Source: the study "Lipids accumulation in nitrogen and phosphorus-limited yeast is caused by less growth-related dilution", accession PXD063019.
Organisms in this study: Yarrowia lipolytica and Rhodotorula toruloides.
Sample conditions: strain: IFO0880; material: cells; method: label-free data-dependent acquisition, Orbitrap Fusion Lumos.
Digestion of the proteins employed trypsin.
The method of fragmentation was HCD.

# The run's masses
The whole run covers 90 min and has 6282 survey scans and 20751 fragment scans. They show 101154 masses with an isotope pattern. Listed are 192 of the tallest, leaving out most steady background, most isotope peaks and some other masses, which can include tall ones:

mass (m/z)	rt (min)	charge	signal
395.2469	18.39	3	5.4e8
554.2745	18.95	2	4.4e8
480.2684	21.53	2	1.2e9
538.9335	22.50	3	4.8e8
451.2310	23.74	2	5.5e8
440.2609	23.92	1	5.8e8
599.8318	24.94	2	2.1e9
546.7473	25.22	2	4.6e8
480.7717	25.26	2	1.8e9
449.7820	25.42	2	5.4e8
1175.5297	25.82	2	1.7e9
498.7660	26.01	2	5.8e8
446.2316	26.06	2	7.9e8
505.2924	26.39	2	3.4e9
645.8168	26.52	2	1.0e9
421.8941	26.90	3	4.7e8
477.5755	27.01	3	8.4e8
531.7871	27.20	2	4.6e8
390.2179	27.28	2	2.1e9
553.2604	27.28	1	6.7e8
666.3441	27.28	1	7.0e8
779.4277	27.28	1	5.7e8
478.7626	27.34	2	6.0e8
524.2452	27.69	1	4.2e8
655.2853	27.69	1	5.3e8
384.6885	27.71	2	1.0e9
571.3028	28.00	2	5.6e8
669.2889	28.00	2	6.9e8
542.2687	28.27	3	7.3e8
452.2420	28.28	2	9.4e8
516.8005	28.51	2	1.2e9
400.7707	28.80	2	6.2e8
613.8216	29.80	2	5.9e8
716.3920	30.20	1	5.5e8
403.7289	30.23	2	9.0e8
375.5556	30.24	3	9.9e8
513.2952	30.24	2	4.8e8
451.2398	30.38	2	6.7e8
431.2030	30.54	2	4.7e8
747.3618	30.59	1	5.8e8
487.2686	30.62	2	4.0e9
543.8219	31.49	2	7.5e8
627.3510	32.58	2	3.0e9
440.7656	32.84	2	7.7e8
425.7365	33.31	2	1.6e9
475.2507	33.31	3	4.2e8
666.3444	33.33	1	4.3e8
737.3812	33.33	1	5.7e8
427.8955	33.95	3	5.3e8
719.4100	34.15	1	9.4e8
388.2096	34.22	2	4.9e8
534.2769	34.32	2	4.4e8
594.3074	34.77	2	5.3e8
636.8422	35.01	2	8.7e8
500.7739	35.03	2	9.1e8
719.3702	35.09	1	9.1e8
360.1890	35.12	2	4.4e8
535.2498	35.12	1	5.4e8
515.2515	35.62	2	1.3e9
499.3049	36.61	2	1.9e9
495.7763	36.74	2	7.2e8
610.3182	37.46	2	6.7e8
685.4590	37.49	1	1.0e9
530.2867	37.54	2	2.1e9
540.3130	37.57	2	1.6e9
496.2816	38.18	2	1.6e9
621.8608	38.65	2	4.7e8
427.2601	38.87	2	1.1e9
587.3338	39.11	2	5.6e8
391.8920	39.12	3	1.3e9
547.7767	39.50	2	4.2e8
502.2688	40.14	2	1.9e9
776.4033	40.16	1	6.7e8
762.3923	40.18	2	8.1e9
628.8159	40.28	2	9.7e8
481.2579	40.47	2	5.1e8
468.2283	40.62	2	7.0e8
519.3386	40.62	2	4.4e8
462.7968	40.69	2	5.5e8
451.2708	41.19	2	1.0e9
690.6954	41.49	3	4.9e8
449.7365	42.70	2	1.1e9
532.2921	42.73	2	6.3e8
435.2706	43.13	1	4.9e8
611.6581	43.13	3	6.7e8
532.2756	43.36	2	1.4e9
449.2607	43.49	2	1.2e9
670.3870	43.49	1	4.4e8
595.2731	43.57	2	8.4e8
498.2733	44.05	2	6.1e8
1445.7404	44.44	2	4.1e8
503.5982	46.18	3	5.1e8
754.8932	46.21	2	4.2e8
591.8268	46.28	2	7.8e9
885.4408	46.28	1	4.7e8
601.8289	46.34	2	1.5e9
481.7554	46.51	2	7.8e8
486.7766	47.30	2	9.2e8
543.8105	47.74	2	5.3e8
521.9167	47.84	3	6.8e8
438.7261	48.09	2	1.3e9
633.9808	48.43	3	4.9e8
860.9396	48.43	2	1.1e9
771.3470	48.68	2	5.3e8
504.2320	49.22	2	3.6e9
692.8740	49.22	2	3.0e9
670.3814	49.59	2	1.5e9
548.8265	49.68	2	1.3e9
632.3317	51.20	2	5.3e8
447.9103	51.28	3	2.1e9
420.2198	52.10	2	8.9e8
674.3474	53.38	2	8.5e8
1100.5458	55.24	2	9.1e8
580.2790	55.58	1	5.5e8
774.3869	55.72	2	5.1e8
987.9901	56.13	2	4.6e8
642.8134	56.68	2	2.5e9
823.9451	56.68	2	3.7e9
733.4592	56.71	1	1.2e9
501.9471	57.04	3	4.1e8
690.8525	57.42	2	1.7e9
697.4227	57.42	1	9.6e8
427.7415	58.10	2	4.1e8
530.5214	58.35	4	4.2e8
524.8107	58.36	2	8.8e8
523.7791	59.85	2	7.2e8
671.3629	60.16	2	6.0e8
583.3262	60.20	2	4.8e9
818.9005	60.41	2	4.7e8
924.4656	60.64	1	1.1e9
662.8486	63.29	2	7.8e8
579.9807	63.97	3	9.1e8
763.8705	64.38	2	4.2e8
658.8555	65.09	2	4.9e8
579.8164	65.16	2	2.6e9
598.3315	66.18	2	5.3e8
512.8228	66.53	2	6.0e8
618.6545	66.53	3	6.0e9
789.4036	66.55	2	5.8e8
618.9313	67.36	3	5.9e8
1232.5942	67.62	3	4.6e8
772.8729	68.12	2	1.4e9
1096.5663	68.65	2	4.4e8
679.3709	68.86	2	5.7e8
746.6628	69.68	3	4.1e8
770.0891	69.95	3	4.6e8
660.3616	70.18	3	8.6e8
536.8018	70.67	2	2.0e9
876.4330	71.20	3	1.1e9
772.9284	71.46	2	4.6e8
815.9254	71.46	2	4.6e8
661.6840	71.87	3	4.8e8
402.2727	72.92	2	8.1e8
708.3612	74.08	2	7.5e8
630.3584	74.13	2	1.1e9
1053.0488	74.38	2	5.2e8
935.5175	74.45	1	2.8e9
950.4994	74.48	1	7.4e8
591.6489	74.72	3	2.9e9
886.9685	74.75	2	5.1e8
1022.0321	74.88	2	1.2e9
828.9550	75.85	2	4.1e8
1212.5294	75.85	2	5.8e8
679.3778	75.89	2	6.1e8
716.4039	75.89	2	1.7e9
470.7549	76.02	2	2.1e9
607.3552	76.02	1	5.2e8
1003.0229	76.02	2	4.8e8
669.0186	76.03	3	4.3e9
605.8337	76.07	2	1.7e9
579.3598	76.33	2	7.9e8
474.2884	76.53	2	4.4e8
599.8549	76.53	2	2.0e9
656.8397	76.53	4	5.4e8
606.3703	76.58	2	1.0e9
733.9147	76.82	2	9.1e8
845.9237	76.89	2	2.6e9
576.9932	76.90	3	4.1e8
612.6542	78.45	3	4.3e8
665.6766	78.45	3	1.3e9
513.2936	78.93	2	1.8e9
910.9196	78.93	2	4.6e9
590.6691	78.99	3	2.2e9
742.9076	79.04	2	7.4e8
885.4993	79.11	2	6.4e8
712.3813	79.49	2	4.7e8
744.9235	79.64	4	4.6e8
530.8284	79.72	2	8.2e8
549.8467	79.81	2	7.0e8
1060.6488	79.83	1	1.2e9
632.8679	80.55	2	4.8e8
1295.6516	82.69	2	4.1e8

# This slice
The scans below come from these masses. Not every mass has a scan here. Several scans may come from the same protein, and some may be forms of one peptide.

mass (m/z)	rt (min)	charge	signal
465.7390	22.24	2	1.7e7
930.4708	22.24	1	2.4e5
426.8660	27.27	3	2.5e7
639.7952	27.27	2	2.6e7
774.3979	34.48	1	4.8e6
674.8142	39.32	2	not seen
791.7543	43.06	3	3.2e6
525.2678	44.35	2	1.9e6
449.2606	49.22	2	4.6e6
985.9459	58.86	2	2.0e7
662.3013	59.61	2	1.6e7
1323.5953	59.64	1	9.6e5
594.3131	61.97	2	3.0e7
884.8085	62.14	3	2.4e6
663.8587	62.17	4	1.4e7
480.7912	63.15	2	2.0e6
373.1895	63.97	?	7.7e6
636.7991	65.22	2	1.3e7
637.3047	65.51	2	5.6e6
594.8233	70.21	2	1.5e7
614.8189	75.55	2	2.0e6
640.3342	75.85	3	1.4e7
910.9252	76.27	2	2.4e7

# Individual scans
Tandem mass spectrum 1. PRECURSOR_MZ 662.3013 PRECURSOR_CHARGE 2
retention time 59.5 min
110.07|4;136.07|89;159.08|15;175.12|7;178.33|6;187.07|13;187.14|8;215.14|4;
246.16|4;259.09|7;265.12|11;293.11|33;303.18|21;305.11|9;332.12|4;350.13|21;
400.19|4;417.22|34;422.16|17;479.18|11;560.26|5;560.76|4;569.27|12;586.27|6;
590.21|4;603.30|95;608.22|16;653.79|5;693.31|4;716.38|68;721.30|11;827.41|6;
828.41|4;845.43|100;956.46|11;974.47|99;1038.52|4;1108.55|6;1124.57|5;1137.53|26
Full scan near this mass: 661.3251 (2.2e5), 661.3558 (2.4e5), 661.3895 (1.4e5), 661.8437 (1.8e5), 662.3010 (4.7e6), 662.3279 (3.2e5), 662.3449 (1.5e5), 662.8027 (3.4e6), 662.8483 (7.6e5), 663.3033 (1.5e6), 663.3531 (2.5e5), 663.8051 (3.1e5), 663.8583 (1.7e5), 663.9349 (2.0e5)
Peak identities: y1 at 175.12; y2 at 246.16; y3 at 303.18; y4 at 417.22; y5 at 603.30; y6 at 716.38; y7 at 845.43; y8 at 974.47; y9 at 1137.53; y9^2+ at 569.27; b2 at 187.07; b3 at 350.13; b4 at 479.18; b5 at 608.22; b6 at 721.30; y4-NH3 at 400.19; y5-NH3 at 586.27; y7-H2O at 827.41; y7-NH3 at 828.41; y8-H2O at 956.46; y9-H2O^2+ at 560.26; y9-NH3^2+ at 560.76; b3-H2O at 332.12; b5-H2O at 590.21; a2 at 159.08; a6 at 693.31; precursor-NH3^2+ at 653.79; internal EE at 259.09; internal YE-CO at 265.12; internal YE at 293.11; internal YEE at 422.16; Imm-Y at 136.07
Possible sequences: {"DAYEELWNGAR": 0.99}
From: BY PROTMAP: gi|472580907|gb|EMS18674.1| mitochondrial metallopeptidase [Rhodosporidium toruloides NP11] gi|647403447|emb|CDR49561.1| RHTO0S28e00474g1_1 [Rhodosporidium toruloides] (FGENESH: predicted gene_5.243, A0A0K3CE38)

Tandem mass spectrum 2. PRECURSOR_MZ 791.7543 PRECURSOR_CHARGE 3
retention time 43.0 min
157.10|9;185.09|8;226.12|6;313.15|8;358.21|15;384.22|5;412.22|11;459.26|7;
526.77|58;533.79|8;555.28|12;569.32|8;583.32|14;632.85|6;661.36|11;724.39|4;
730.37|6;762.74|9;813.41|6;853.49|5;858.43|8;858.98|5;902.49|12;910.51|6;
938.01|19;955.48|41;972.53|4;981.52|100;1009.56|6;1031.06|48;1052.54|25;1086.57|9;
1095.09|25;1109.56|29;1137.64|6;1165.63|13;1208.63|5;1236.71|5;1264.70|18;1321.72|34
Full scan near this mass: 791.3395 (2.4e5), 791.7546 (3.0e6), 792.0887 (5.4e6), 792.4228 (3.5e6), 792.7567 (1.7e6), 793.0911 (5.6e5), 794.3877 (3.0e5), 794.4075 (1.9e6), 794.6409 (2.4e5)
Peak identities: y3 at 358.21; y4 at 459.26; y7 at 730.37; y9 at 858.43; y10 at 955.48; y11 at 1052.54; y11^2+ at 526.77; y12 at 1109.56; y12^2+ at 555.28; y13 at 1208.63; y18^2+ at 858.98; y19^2+ at 902.49; y20^2+ at 938.01; y21^2+ at 981.52; y22^2+ at 1031.06; y23^2+ at 1095.09; y24^3+ at 762.74; b2 at 185.09; b3 at 313.15; b4 at 412.22; b8 at 813.41; b11^2+ at 533.79; b12 at 1165.63; b12^2+ at 583.32; b13 at 1264.70; b13^2+ at 632.85; b14 at 1321.72; b14^2+ at 661.36; y21-H2O^2+ at 972.53; y23-NH3^2+ at 1086.57; a2 at 157.10; a4 at 384.22; a12 at 1137.64; a13 at 1236.71; internal PQ at 226.12
Possible sequences: {"SPQVSASRPVGVVGPPGAAAETPNK": 0.99}
From: non-specific serine/threonine protein kinase (FGENESH: predicted gene_2.335, A0A0K3C9W8)

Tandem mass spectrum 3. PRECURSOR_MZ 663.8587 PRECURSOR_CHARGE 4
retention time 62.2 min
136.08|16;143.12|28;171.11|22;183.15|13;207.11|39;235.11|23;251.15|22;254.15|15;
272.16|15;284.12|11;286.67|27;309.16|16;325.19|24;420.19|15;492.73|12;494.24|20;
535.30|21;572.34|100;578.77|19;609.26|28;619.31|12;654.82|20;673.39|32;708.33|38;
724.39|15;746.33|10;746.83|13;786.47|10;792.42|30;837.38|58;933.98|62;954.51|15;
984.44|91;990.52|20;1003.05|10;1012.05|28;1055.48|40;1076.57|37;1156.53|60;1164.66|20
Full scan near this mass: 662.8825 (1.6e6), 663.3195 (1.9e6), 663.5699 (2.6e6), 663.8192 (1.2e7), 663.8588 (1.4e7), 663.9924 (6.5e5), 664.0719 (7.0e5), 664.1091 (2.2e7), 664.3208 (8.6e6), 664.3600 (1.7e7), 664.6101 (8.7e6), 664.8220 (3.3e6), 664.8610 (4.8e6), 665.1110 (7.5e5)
Peak identities: y6 at 572.34; y6^2+ at 286.67; y7 at 673.39; y8 at 786.47; y11^2+ at 535.30; y20^2+ at 1012.05; b2 at 235.11; b4 at 420.19; b15^2+ at 792.42; b18^2+ at 933.98; b19^2+ at 990.52; y20-H2O^2+ at 1003.05; a2 at 207.11; internal GI-CO at 143.12; internal GI at 171.11; internal HL at 251.15; internal ISA-H2O at 254.15; internal ISA at 272.16; internal PGE at 284.12; Imm-Y at 136.08
Possible sequences: {"AYGQPLPSTHPHLLAPGELTPGISAK": 0.90}
From: BY PROTMAP: gi|472580907|gb|EMS18674.1| mitochondrial metallopeptidase [Rhodosporidium toruloides NP11] gi|647403447|emb|CDR49561.1| RHTO0S28e00474g1_1 [Rhodosporidium toruloides] (FGENESH: predicted gene_5.243, A0A0K3CE38)

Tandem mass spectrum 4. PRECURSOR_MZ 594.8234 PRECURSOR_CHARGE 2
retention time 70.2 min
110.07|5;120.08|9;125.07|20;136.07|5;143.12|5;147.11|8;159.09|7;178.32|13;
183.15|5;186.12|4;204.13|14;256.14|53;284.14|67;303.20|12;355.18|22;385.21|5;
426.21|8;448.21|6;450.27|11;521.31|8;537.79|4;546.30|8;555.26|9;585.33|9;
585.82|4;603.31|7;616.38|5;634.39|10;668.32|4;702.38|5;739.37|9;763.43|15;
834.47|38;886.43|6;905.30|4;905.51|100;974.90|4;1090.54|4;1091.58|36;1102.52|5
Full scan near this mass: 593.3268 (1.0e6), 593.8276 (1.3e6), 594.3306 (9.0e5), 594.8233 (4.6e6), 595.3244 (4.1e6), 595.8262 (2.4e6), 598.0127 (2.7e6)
Peak identities: y1 at 147.11; y2 at 204.13; y3 at 303.20; y4 at 450.27; y5 at 521.31; y6 at 634.39; y7 at 763.43; y8 at 834.47; y9 at 905.51; y10 at 1091.58; y10^2+ at 546.30; b2 at 284.14; b3 at 355.18; b4 at 426.21; b5 at 555.26; b7 at 739.37; y2-H2O at 186.12; y10-NH3^2+ at 537.79; a2 at 256.14; precursor-H2O^2+ at 585.82; internal AAEI at 385.21; Imm-F at 120.08; Imm-W at 159.09
Possible sequences: {"PWAAEIAFVGK": 0.99}
From: assimilatory sulfite reductase (NADPH) (FGENESH: predicted gene_1.333, A0A0K3C730)

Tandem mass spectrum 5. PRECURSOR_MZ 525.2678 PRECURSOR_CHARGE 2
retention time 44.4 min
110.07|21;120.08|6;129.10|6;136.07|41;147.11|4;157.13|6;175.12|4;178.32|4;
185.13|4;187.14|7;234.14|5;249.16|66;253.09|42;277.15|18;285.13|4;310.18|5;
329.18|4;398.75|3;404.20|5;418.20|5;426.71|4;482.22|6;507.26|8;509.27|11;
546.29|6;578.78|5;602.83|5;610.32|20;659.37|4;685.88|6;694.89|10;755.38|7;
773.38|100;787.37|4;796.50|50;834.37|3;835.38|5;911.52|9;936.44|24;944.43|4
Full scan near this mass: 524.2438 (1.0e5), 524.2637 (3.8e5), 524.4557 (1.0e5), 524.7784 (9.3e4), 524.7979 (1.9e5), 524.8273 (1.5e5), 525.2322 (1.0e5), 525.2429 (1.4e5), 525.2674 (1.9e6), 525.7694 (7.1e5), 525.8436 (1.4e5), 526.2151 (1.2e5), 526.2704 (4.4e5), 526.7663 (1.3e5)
Peak identities: y1 at 147.11; y2 at 234.14; y4 at 509.27; y5 at 610.32; y6 at 773.38; y7 at 936.44; b2 at 277.15; y1-H2O at 129.10; y6-H2O at 755.38; a2 at 249.16; Imm-F at 120.08; Imm-Y at 136.07
Possible sequences: {"LYYTFQSK": 0.95}
From: non-specific serine/threonine protein kinase (FGENESH: predicted gene_2.335, A0A0K3C9W8)

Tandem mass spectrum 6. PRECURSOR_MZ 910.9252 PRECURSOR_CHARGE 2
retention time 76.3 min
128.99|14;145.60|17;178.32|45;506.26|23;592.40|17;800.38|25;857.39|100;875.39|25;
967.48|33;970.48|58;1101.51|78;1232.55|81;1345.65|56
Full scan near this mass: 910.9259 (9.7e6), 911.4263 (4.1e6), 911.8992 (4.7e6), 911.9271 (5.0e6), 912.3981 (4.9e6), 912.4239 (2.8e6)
Peak identities: y7 at 800.38; y8 at 857.39; y9 at 970.48; y10 at 1101.51; y11 at 1232.55; y12 at 1345.65
Possible sequences: {"APGSYLMMLGGGYYGQR": 0.90}
From: assimilatory sulfite reductase (NADPH) (FGENESH: predicted gene_1.333, A0A0K3C730)

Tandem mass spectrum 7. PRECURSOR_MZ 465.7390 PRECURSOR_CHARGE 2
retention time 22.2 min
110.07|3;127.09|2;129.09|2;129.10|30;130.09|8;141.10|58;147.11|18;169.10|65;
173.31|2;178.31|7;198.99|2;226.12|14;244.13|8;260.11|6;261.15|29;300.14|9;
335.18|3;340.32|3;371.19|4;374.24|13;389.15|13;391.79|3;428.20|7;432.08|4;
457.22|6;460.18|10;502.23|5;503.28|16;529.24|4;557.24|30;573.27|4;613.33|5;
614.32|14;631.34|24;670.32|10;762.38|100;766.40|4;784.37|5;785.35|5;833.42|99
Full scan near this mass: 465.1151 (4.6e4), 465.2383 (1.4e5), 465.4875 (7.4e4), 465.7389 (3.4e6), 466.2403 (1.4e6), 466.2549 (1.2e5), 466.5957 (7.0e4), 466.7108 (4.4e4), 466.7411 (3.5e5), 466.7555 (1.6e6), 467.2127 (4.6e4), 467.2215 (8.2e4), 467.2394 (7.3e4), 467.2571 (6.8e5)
Peak identities: y1 at 147.11; y2 at 261.15; y3 at 374.24; y4 at 503.28; y5 at 631.34; y6 at 762.38; y7 at 833.42; b2 at 169.10; b3 at 300.14; b4 at 428.20; b5 at 557.24; b6 at 670.32; b7 at 784.37; y1-H2O at 129.10; y1-NH3 at 130.09; y2-NH3 at 244.13; y5-H2O at 613.33; y5-NH3 at 614.32; a2 at 141.10; a5 at 529.24; precursor-NH3^2+ at 457.22; internal MQ at 260.11; internal MQE at 389.15; internal AMQE at 460.18; internal MQEI at 502.23
Possible sequences: {"PAMQEINK": 0.99}
From: assimilatory sulfite reductase (NADPH) (FGENESH: predicted gene_1.333, A0A0K3C730)

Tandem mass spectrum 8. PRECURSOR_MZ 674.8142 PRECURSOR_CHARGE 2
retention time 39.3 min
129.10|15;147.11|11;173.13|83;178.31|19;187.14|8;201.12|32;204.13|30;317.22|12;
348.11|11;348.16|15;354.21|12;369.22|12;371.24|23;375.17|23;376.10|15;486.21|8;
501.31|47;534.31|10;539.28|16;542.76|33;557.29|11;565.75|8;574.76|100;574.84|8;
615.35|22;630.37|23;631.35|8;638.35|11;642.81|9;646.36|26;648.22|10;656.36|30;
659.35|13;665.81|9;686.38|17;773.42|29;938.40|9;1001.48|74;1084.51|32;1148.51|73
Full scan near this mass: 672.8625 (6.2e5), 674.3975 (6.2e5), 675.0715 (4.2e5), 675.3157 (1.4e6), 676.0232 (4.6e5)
Peak identities: y1 at 147.11; y2 at 204.13; y3 at 317.22; y5 at 501.31; y6 at 615.35; y7 at 686.38; y8 at 773.42; y9 at 1001.48; y10 at 1148.51; y10^2+ at 574.76; b2 at 201.12; b3 at 348.16; y1-H2O at 129.10; y10-CH4SO at 1084.51; y10-CH4SO^2+ at 542.76; y10-H2O^2+ at 565.75; a2 at 173.13; precursor-H2O^2+ at 665.81; internal M[Oxidation]C[Nethylmaleimide]-CO at 348.11; internal M[Oxidation]C[Nethylmaleimide] at 376.10
Possible sequences: {"TVM[Oxidation]C[Nethylmaleimide]SANPSLGK": 0.99}
From: assimilatory sulfite reductase (NADPH) (FGENESH: predicted gene_1.333, A0A0K3C730)

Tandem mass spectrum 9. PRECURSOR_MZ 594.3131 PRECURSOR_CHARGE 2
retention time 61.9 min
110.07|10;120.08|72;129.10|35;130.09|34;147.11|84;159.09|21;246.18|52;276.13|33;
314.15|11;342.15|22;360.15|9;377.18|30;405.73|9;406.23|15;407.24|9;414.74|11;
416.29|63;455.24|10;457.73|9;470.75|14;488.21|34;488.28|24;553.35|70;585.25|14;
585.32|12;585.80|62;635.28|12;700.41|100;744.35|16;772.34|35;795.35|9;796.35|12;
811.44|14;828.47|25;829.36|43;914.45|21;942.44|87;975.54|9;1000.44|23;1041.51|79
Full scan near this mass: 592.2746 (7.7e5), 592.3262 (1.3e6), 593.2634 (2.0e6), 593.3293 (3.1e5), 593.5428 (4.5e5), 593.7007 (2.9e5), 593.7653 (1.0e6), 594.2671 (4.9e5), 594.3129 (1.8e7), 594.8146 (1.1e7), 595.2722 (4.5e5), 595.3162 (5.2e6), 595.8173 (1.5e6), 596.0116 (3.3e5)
Peak identities: y1 at 147.11; y2 at 246.18; y4 at 416.29; y5 at 553.35; y6 at 700.41; y7 at 828.47; y7^2+ at 414.74; y8 at 975.54; y8^2+ at 488.28; b3 at 360.15; b4 at 488.21; b5 at 635.28; b6 at 772.34; b7 at 829.36; b8 at 942.44; b9 at 1041.51; y1-H2O at 129.10; y1-NH3 at 130.09; y7-NH3 at 811.44; y7-NH3^2+ at 406.23; b3-H2O at 342.15; a6 at 744.35; a8 at 914.45; precursor-NH3^2+ at 585.80; internal FQ at 276.13; internal TFQ at 377.18; internal HGIV at 407.24; internal FHGI at 455.24; Imm-H at 110.07; Imm-F at 120.08
Possible sequences: {"[Gln->pyro-Glu]-QTFQFHGIVK": 0.99}
From: assimilatory sulfite reductase (NADPH) (FGENESH: predicted gene_1.333, A0A0K3C730)

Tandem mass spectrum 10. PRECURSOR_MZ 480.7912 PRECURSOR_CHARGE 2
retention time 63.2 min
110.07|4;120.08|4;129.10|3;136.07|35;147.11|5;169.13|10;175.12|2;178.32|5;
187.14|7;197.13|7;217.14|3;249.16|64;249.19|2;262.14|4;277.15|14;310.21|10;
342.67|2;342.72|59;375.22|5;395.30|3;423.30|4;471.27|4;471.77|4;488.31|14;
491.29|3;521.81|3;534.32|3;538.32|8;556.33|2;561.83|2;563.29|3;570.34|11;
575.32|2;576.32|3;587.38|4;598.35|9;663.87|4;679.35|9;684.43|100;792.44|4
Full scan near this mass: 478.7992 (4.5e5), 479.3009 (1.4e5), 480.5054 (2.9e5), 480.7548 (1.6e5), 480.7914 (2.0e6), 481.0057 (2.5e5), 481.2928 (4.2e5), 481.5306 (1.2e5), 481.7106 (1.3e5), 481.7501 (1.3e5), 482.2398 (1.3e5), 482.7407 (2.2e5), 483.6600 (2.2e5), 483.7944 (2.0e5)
Peak identities: y1 at 147.11; y2 at 262.14; y3 at 375.22; y4 at 488.31; y5 at 587.38; y6 at 684.43; y6^2+ at 342.72; b2 at 277.15; y1-H2O at 129.10; a2 at 249.16; internal PV-CO at 169.13; internal PV at 197.13; internal LPV at 310.21; internal LPVL at 423.30; internal PVLID at 538.32; Imm-Y at 136.07
Possible sequences: {"YLPVLIDK": 0.99}
From: assimilatory sulfite reductase (NADPH) (FGENESH: predicted gene_1.333, A0A0K3C730)

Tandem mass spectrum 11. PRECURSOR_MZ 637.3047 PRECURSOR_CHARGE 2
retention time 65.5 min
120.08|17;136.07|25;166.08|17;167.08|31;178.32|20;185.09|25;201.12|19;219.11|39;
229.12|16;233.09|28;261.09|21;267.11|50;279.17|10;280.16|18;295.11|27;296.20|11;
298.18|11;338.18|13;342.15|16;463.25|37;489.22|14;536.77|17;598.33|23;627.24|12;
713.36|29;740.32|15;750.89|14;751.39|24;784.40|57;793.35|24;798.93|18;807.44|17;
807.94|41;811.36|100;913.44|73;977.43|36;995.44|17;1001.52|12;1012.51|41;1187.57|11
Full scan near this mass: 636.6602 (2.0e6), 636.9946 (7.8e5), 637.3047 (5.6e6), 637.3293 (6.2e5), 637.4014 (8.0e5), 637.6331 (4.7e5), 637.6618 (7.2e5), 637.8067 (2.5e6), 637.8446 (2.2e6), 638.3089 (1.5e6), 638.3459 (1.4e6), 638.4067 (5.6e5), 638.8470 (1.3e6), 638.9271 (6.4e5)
Peak identities: y2 at 338.18; y4 at 598.33; y5 at 713.36; y6 at 784.40; y7 at 913.44; y8 at 1012.51; b2 at 261.09; b3-H2O at 342.15; a2 at 233.09; Imm-F at 120.08; Imm-Y at 136.07
Possible sequences: {"EMVEADFLYR with an M+1 precursor": 0.90}
From: Alpha/Beta hydrolase fold (FGENESH: predicted gene_15.133, A0A0K3CUN3)

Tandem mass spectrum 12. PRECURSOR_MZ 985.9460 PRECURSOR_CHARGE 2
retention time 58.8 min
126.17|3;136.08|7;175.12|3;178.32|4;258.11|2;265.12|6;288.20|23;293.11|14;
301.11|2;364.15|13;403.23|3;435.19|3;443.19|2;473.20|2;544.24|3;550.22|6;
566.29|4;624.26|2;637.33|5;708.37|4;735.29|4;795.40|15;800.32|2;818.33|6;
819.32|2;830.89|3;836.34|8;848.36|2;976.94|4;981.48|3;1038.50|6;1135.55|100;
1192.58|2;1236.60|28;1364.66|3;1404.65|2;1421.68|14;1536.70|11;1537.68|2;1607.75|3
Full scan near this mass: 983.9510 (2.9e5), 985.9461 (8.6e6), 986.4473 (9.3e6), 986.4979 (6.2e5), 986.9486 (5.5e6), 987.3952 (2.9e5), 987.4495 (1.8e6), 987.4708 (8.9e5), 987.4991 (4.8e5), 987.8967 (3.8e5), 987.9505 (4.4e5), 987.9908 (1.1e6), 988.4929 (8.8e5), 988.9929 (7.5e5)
Peak identities: y1 at 175.12; y2 at 288.20; y3 at 403.23; y4 at 566.29; y5 at 637.33; y6 at 708.37; y7 at 795.40; y8 at 981.48; y9 at 1038.50; y10 at 1135.55; y11 at 1236.60; y12 at 1364.66; y13 at 1421.68; y14 at 1536.70; y15 at 1607.75; b2 at 293.11; b3 at 364.15; b4 at 435.19; b5 at 550.22; b7 at 735.29; b8 at 836.34; y13-NH3 at 1404.65; y16-H2O^2+ at 830.89; b8-H2O at 818.33; b8-NH3 at 819.32; a2 at 265.12; precursor-H2O^2+ at 976.94; internal AAD at 258.11; internal DGQ at 301.11; Imm-Y at 136.08
Possible sequences: {"YEAADGQTPGWSAAYDIR": 0.99}
From: Uncharacterized protein (FGENESH: predicted gene_2.627, A0A0K3CAC0)

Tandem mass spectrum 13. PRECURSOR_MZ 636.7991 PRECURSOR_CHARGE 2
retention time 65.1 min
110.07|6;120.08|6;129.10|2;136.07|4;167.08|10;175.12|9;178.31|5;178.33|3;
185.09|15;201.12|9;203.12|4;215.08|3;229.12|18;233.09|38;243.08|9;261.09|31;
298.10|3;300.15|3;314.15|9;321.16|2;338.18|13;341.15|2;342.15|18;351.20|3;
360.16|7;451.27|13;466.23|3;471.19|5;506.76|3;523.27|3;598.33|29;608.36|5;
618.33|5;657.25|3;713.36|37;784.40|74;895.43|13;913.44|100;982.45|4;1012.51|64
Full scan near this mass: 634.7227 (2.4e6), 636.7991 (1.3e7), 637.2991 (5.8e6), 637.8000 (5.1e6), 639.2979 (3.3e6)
Peak identities: y1 at 175.12; y2 at 338.18; y3 at 451.27; y4 at 598.33; y5 at 713.36; y6 at 784.40; y7 at 913.44; y8 at 1012.51; y8^2+ at 506.76; b2 at 261.09; b3 at 360.16; y2-NH3 at 321.16; y7-H2O at 895.43; b2-H2O at 243.08; b3-H2O at 342.15; b4-H2O at 471.19; b6-H2O at 657.25; a2 at 233.09; internal VE-CO at 201.12; internal VE at 229.12; internal VEA at 300.15; Imm-F at 120.08; Imm-Y at 136.07
Possible sequences: {"EMVEADFLYR": 0.99}
From: Alpha/Beta hydrolase fold (FGENESH: predicted gene_15.133, A0A0K3CUN3)

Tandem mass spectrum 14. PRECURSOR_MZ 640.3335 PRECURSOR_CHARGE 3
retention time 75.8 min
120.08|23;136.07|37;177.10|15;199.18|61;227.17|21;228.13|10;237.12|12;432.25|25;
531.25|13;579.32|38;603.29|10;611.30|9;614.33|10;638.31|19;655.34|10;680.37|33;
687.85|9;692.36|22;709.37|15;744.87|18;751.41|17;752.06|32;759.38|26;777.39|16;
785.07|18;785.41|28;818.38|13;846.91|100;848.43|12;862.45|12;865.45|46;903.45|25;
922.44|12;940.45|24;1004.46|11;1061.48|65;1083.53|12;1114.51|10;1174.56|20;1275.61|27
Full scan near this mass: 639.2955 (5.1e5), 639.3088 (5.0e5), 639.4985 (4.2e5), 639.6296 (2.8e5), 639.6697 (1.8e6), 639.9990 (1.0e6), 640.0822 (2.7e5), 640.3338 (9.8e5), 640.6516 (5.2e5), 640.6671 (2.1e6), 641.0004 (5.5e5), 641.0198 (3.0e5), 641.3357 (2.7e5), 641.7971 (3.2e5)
Peak identities: y5 at 603.29; y7 at 759.38; y10 at 1004.46; y11 at 1061.48; y11^2+ at 531.25; y12 at 1174.56; y13 at 1275.61; y13^2+ at 638.31; y14^2+ at 687.85; y15^2+ at 744.87; y17^2+ at 846.91; y18^2+ at 903.45; b2 at 227.17; a2 at 199.18; internal IGG at 228.13; Imm-F at 120.08
Possible sequences: {"LLGFNVTIGGGMGVTHSMK": 0.99}
From: assimilatory sulfite reductase (NADPH) (FGENESH: predicted gene_1.333, A0A0K3C730)
Probably co-isolated: QTPHLAQYLNATFGLSR (3+, m/z 639.67): y4 at 432.25; y5 at 579.32; y6 at 680.37; y7 at 751.41; y8 at 865.45

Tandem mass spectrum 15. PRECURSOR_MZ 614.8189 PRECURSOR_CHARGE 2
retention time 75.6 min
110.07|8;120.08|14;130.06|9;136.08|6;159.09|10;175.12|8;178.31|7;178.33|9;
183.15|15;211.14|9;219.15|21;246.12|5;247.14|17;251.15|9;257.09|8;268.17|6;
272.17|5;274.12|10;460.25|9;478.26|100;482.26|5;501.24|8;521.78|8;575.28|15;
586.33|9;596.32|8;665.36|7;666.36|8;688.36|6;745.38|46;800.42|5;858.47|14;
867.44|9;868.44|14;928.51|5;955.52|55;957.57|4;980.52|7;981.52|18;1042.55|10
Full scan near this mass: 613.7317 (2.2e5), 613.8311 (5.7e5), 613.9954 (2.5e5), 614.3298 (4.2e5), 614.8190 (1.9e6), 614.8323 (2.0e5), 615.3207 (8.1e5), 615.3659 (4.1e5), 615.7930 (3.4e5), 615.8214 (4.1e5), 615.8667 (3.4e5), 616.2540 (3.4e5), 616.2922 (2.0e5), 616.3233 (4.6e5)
Peak identities: y1 at 175.12; y4 at 460.25; y5 at 575.28; y6 at 688.36; y7 at 745.38; y8 at 858.47; y9 at 955.52; y9^2+ at 478.26; y10 at 1042.55; y10^2+ at 521.78; b2 at 274.12; a2 at 246.12; internal PL-CO at 183.15; internal PL at 211.14; internal PLG at 268.17; Imm-W at 159.09
Possible sequences: {"WSPLGIDLGDR": 0.99}
From: non-specific serine/threonine protein kinase (FGENESH: predicted gene_2.335, A0A0K3C9W8)

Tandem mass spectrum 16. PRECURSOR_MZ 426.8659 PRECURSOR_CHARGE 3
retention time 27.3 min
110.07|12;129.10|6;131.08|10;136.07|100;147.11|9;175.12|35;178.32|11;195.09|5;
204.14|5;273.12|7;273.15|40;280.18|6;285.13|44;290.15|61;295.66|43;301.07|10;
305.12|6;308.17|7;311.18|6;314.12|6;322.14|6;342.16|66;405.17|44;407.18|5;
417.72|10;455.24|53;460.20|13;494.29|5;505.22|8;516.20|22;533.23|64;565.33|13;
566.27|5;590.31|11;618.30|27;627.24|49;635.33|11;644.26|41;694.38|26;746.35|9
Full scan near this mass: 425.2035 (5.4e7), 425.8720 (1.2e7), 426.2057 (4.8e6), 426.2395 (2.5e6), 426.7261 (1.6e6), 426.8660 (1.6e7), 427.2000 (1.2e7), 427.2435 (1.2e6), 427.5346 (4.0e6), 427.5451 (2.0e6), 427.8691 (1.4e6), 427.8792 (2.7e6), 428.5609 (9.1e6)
Peak identities: y1 at 175.12; y2 at 290.15; y3 at 405.17; y4 at 533.23; b2 at 285.13; b3 at 342.16; b4 at 455.24; b5 at 618.30; b6 at 746.35; y2-NH3 at 273.12; y4-NH3 at 516.20; y5-NH3 at 644.26; y5-H2O^2+ at 322.14; a5 at 590.31; internal HG at 195.09; internal HGI at 308.17; Imm-H at 110.07; Imm-Y at 136.07
Possible sequences: {"FHGIYQQDDR": 0.99}
From: assimilatory sulfite reductase (NADPH) (FGENESH: predicted gene_1.333, A0A0K3C730)

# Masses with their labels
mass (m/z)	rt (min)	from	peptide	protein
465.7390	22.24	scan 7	PAMQEINK	assimilatory sulfite reductase (NADPH) (A0A0K3C730)
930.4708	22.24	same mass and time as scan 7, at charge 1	PAMQEINK	assimilatory sulfite reductase (NADPH) (A0A0K3C730)
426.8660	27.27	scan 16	FHGIYQQDDR	assimilatory sulfite reductase (NADPH) (A0A0K3C730)
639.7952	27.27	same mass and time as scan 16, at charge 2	FHGIYQQDDR	assimilatory sulfite reductase (NADPH) (A0A0K3C730)
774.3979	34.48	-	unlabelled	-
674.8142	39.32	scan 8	TVM[Oxidation]C[Nethylmaleimide]SANPSLGK	assimilatory sulfite reductase (NADPH) (A0A0K3C730)
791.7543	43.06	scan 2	SPQVSASRPVGVVGPPGAAAETPNK	non-specific serine/threonine protein kinase (A0A0K3C9W8)
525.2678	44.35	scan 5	LYYTFQSK	non-specific serine/threonine protein kinase (A0A0K3C9W8)
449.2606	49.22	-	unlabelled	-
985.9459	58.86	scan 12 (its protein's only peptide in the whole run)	YEAADGQTPGWSAAYDIR	Uncharacterized protein (A0A0K3CAC0) (rests on one peptide)
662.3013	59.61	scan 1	DAYEELWNGAR	BY PROTMAP: gi|472580907|gb|EMS18674.1| mitochondrial metallopeptidase [Rhodosporidium toruloides NP11] gi|647403447|emb|CDR49561.1| RHTO0S28e00474g1_1 [Rhodosporidium toruloides] (A0A0K3CE38)
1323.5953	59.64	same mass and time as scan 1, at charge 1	DAYEELWNGAR	BY PROTMAP: gi|472580907|gb|EMS18674.1| mitochondrial metallopeptidase [Rhodosporidium toruloides NP11] gi|647403447|emb|CDR49561.1| RHTO0S28e00474g1_1 [Rhodosporidium toruloides] (A0A0K3CE38)
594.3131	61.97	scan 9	[Gln->pyro-Glu]-QTFQFHGIVK	assimilatory sulfite reductase (NADPH) (A0A0K3C730)
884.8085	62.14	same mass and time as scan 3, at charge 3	AYGQPLPSTHPHLLAPGELTPGISAK	BY PROTMAP: gi|472580907|gb|EMS18674.1| mitochondrial metallopeptidase [Rhodosporidium toruloides NP11] gi|647403447|emb|CDR49561.1| RHTO0S28e00474g1_1 [Rhodosporidium toruloides] (A0A0K3CE38)
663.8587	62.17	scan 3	AYGQPLPSTHPHLLAPGELTPGISAK	BY PROTMAP: gi|472580907|gb|EMS18674.1| mitochondrial metallopeptidase [Rhodosporidium toruloides NP11] gi|647403447|emb|CDR49561.1| RHTO0S28e00474g1_1 [Rhodosporidium toruloides] (A0A0K3CE38)
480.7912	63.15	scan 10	YLPVLIDK	assimilatory sulfite reductase (NADPH) (A0A0K3C730)
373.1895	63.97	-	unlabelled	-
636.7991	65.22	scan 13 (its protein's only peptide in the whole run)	EMVEADFLYR	Alpha/Beta hydrolase fold (A0A0K3CUN3) (rests on one peptide)
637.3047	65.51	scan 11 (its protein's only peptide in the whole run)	EMVEADFLYR with an M+1 precursor	Alpha/Beta hydrolase fold (A0A0K3CUN3) (rests on one peptide)
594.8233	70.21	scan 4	PWAAEIAFVGK	assimilatory sulfite reductase (NADPH) (A0A0K3C730)
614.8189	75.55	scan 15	WSPLGIDLGDR	non-specific serine/threonine protein kinase (A0A0K3C9W8)
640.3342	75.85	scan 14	LLGFNVTIGGGMGVTHSMK	assimilatory sulfite reductase (NADPH) (A0A0K3C730)
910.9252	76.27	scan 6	APGSYLMMLGGGYYGQR	assimilatory sulfite reductase (NADPH) (A0A0K3C730)

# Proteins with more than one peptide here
- Scans 1 and 3: 2 peptides of BY PROTMAP: gi|472580907|gb|EMS18674.1| mitochondrial metallopeptidase [Rhodosporidium toruloides NP11] gi|647403447|emb|CDR49561.1| RHTO0S28e00474g1_1 [Rhodosporidium toruloides] (FGENESH: predicted gene_5.243, A0A0K3CE38). These scans cover residues 64-89 and 166-176 of its 546 residues.
- Scans 2, 5 and 15: 3 peptides of non-specific serine/threonine protein kinase (FGENESH: predicted gene_2.335, A0A0K3C9W8). These scans cover residues 1548-1558, 2147-2154 and 2315-2339 of its 2924 residues.
- Scans 4, 6, 7, 8, 9, 10, 14 and 16: 8 peptides of assimilatory sulfite reductase (NADPH) (FGENESH: predicted gene_1.333, A0A0K3C730). These scans cover residues 1049-1058, 1112-1121, 1126-1133, 1148-1159, 1244-1262, 1449-1456 and 1485-1512 of its 1573 residues.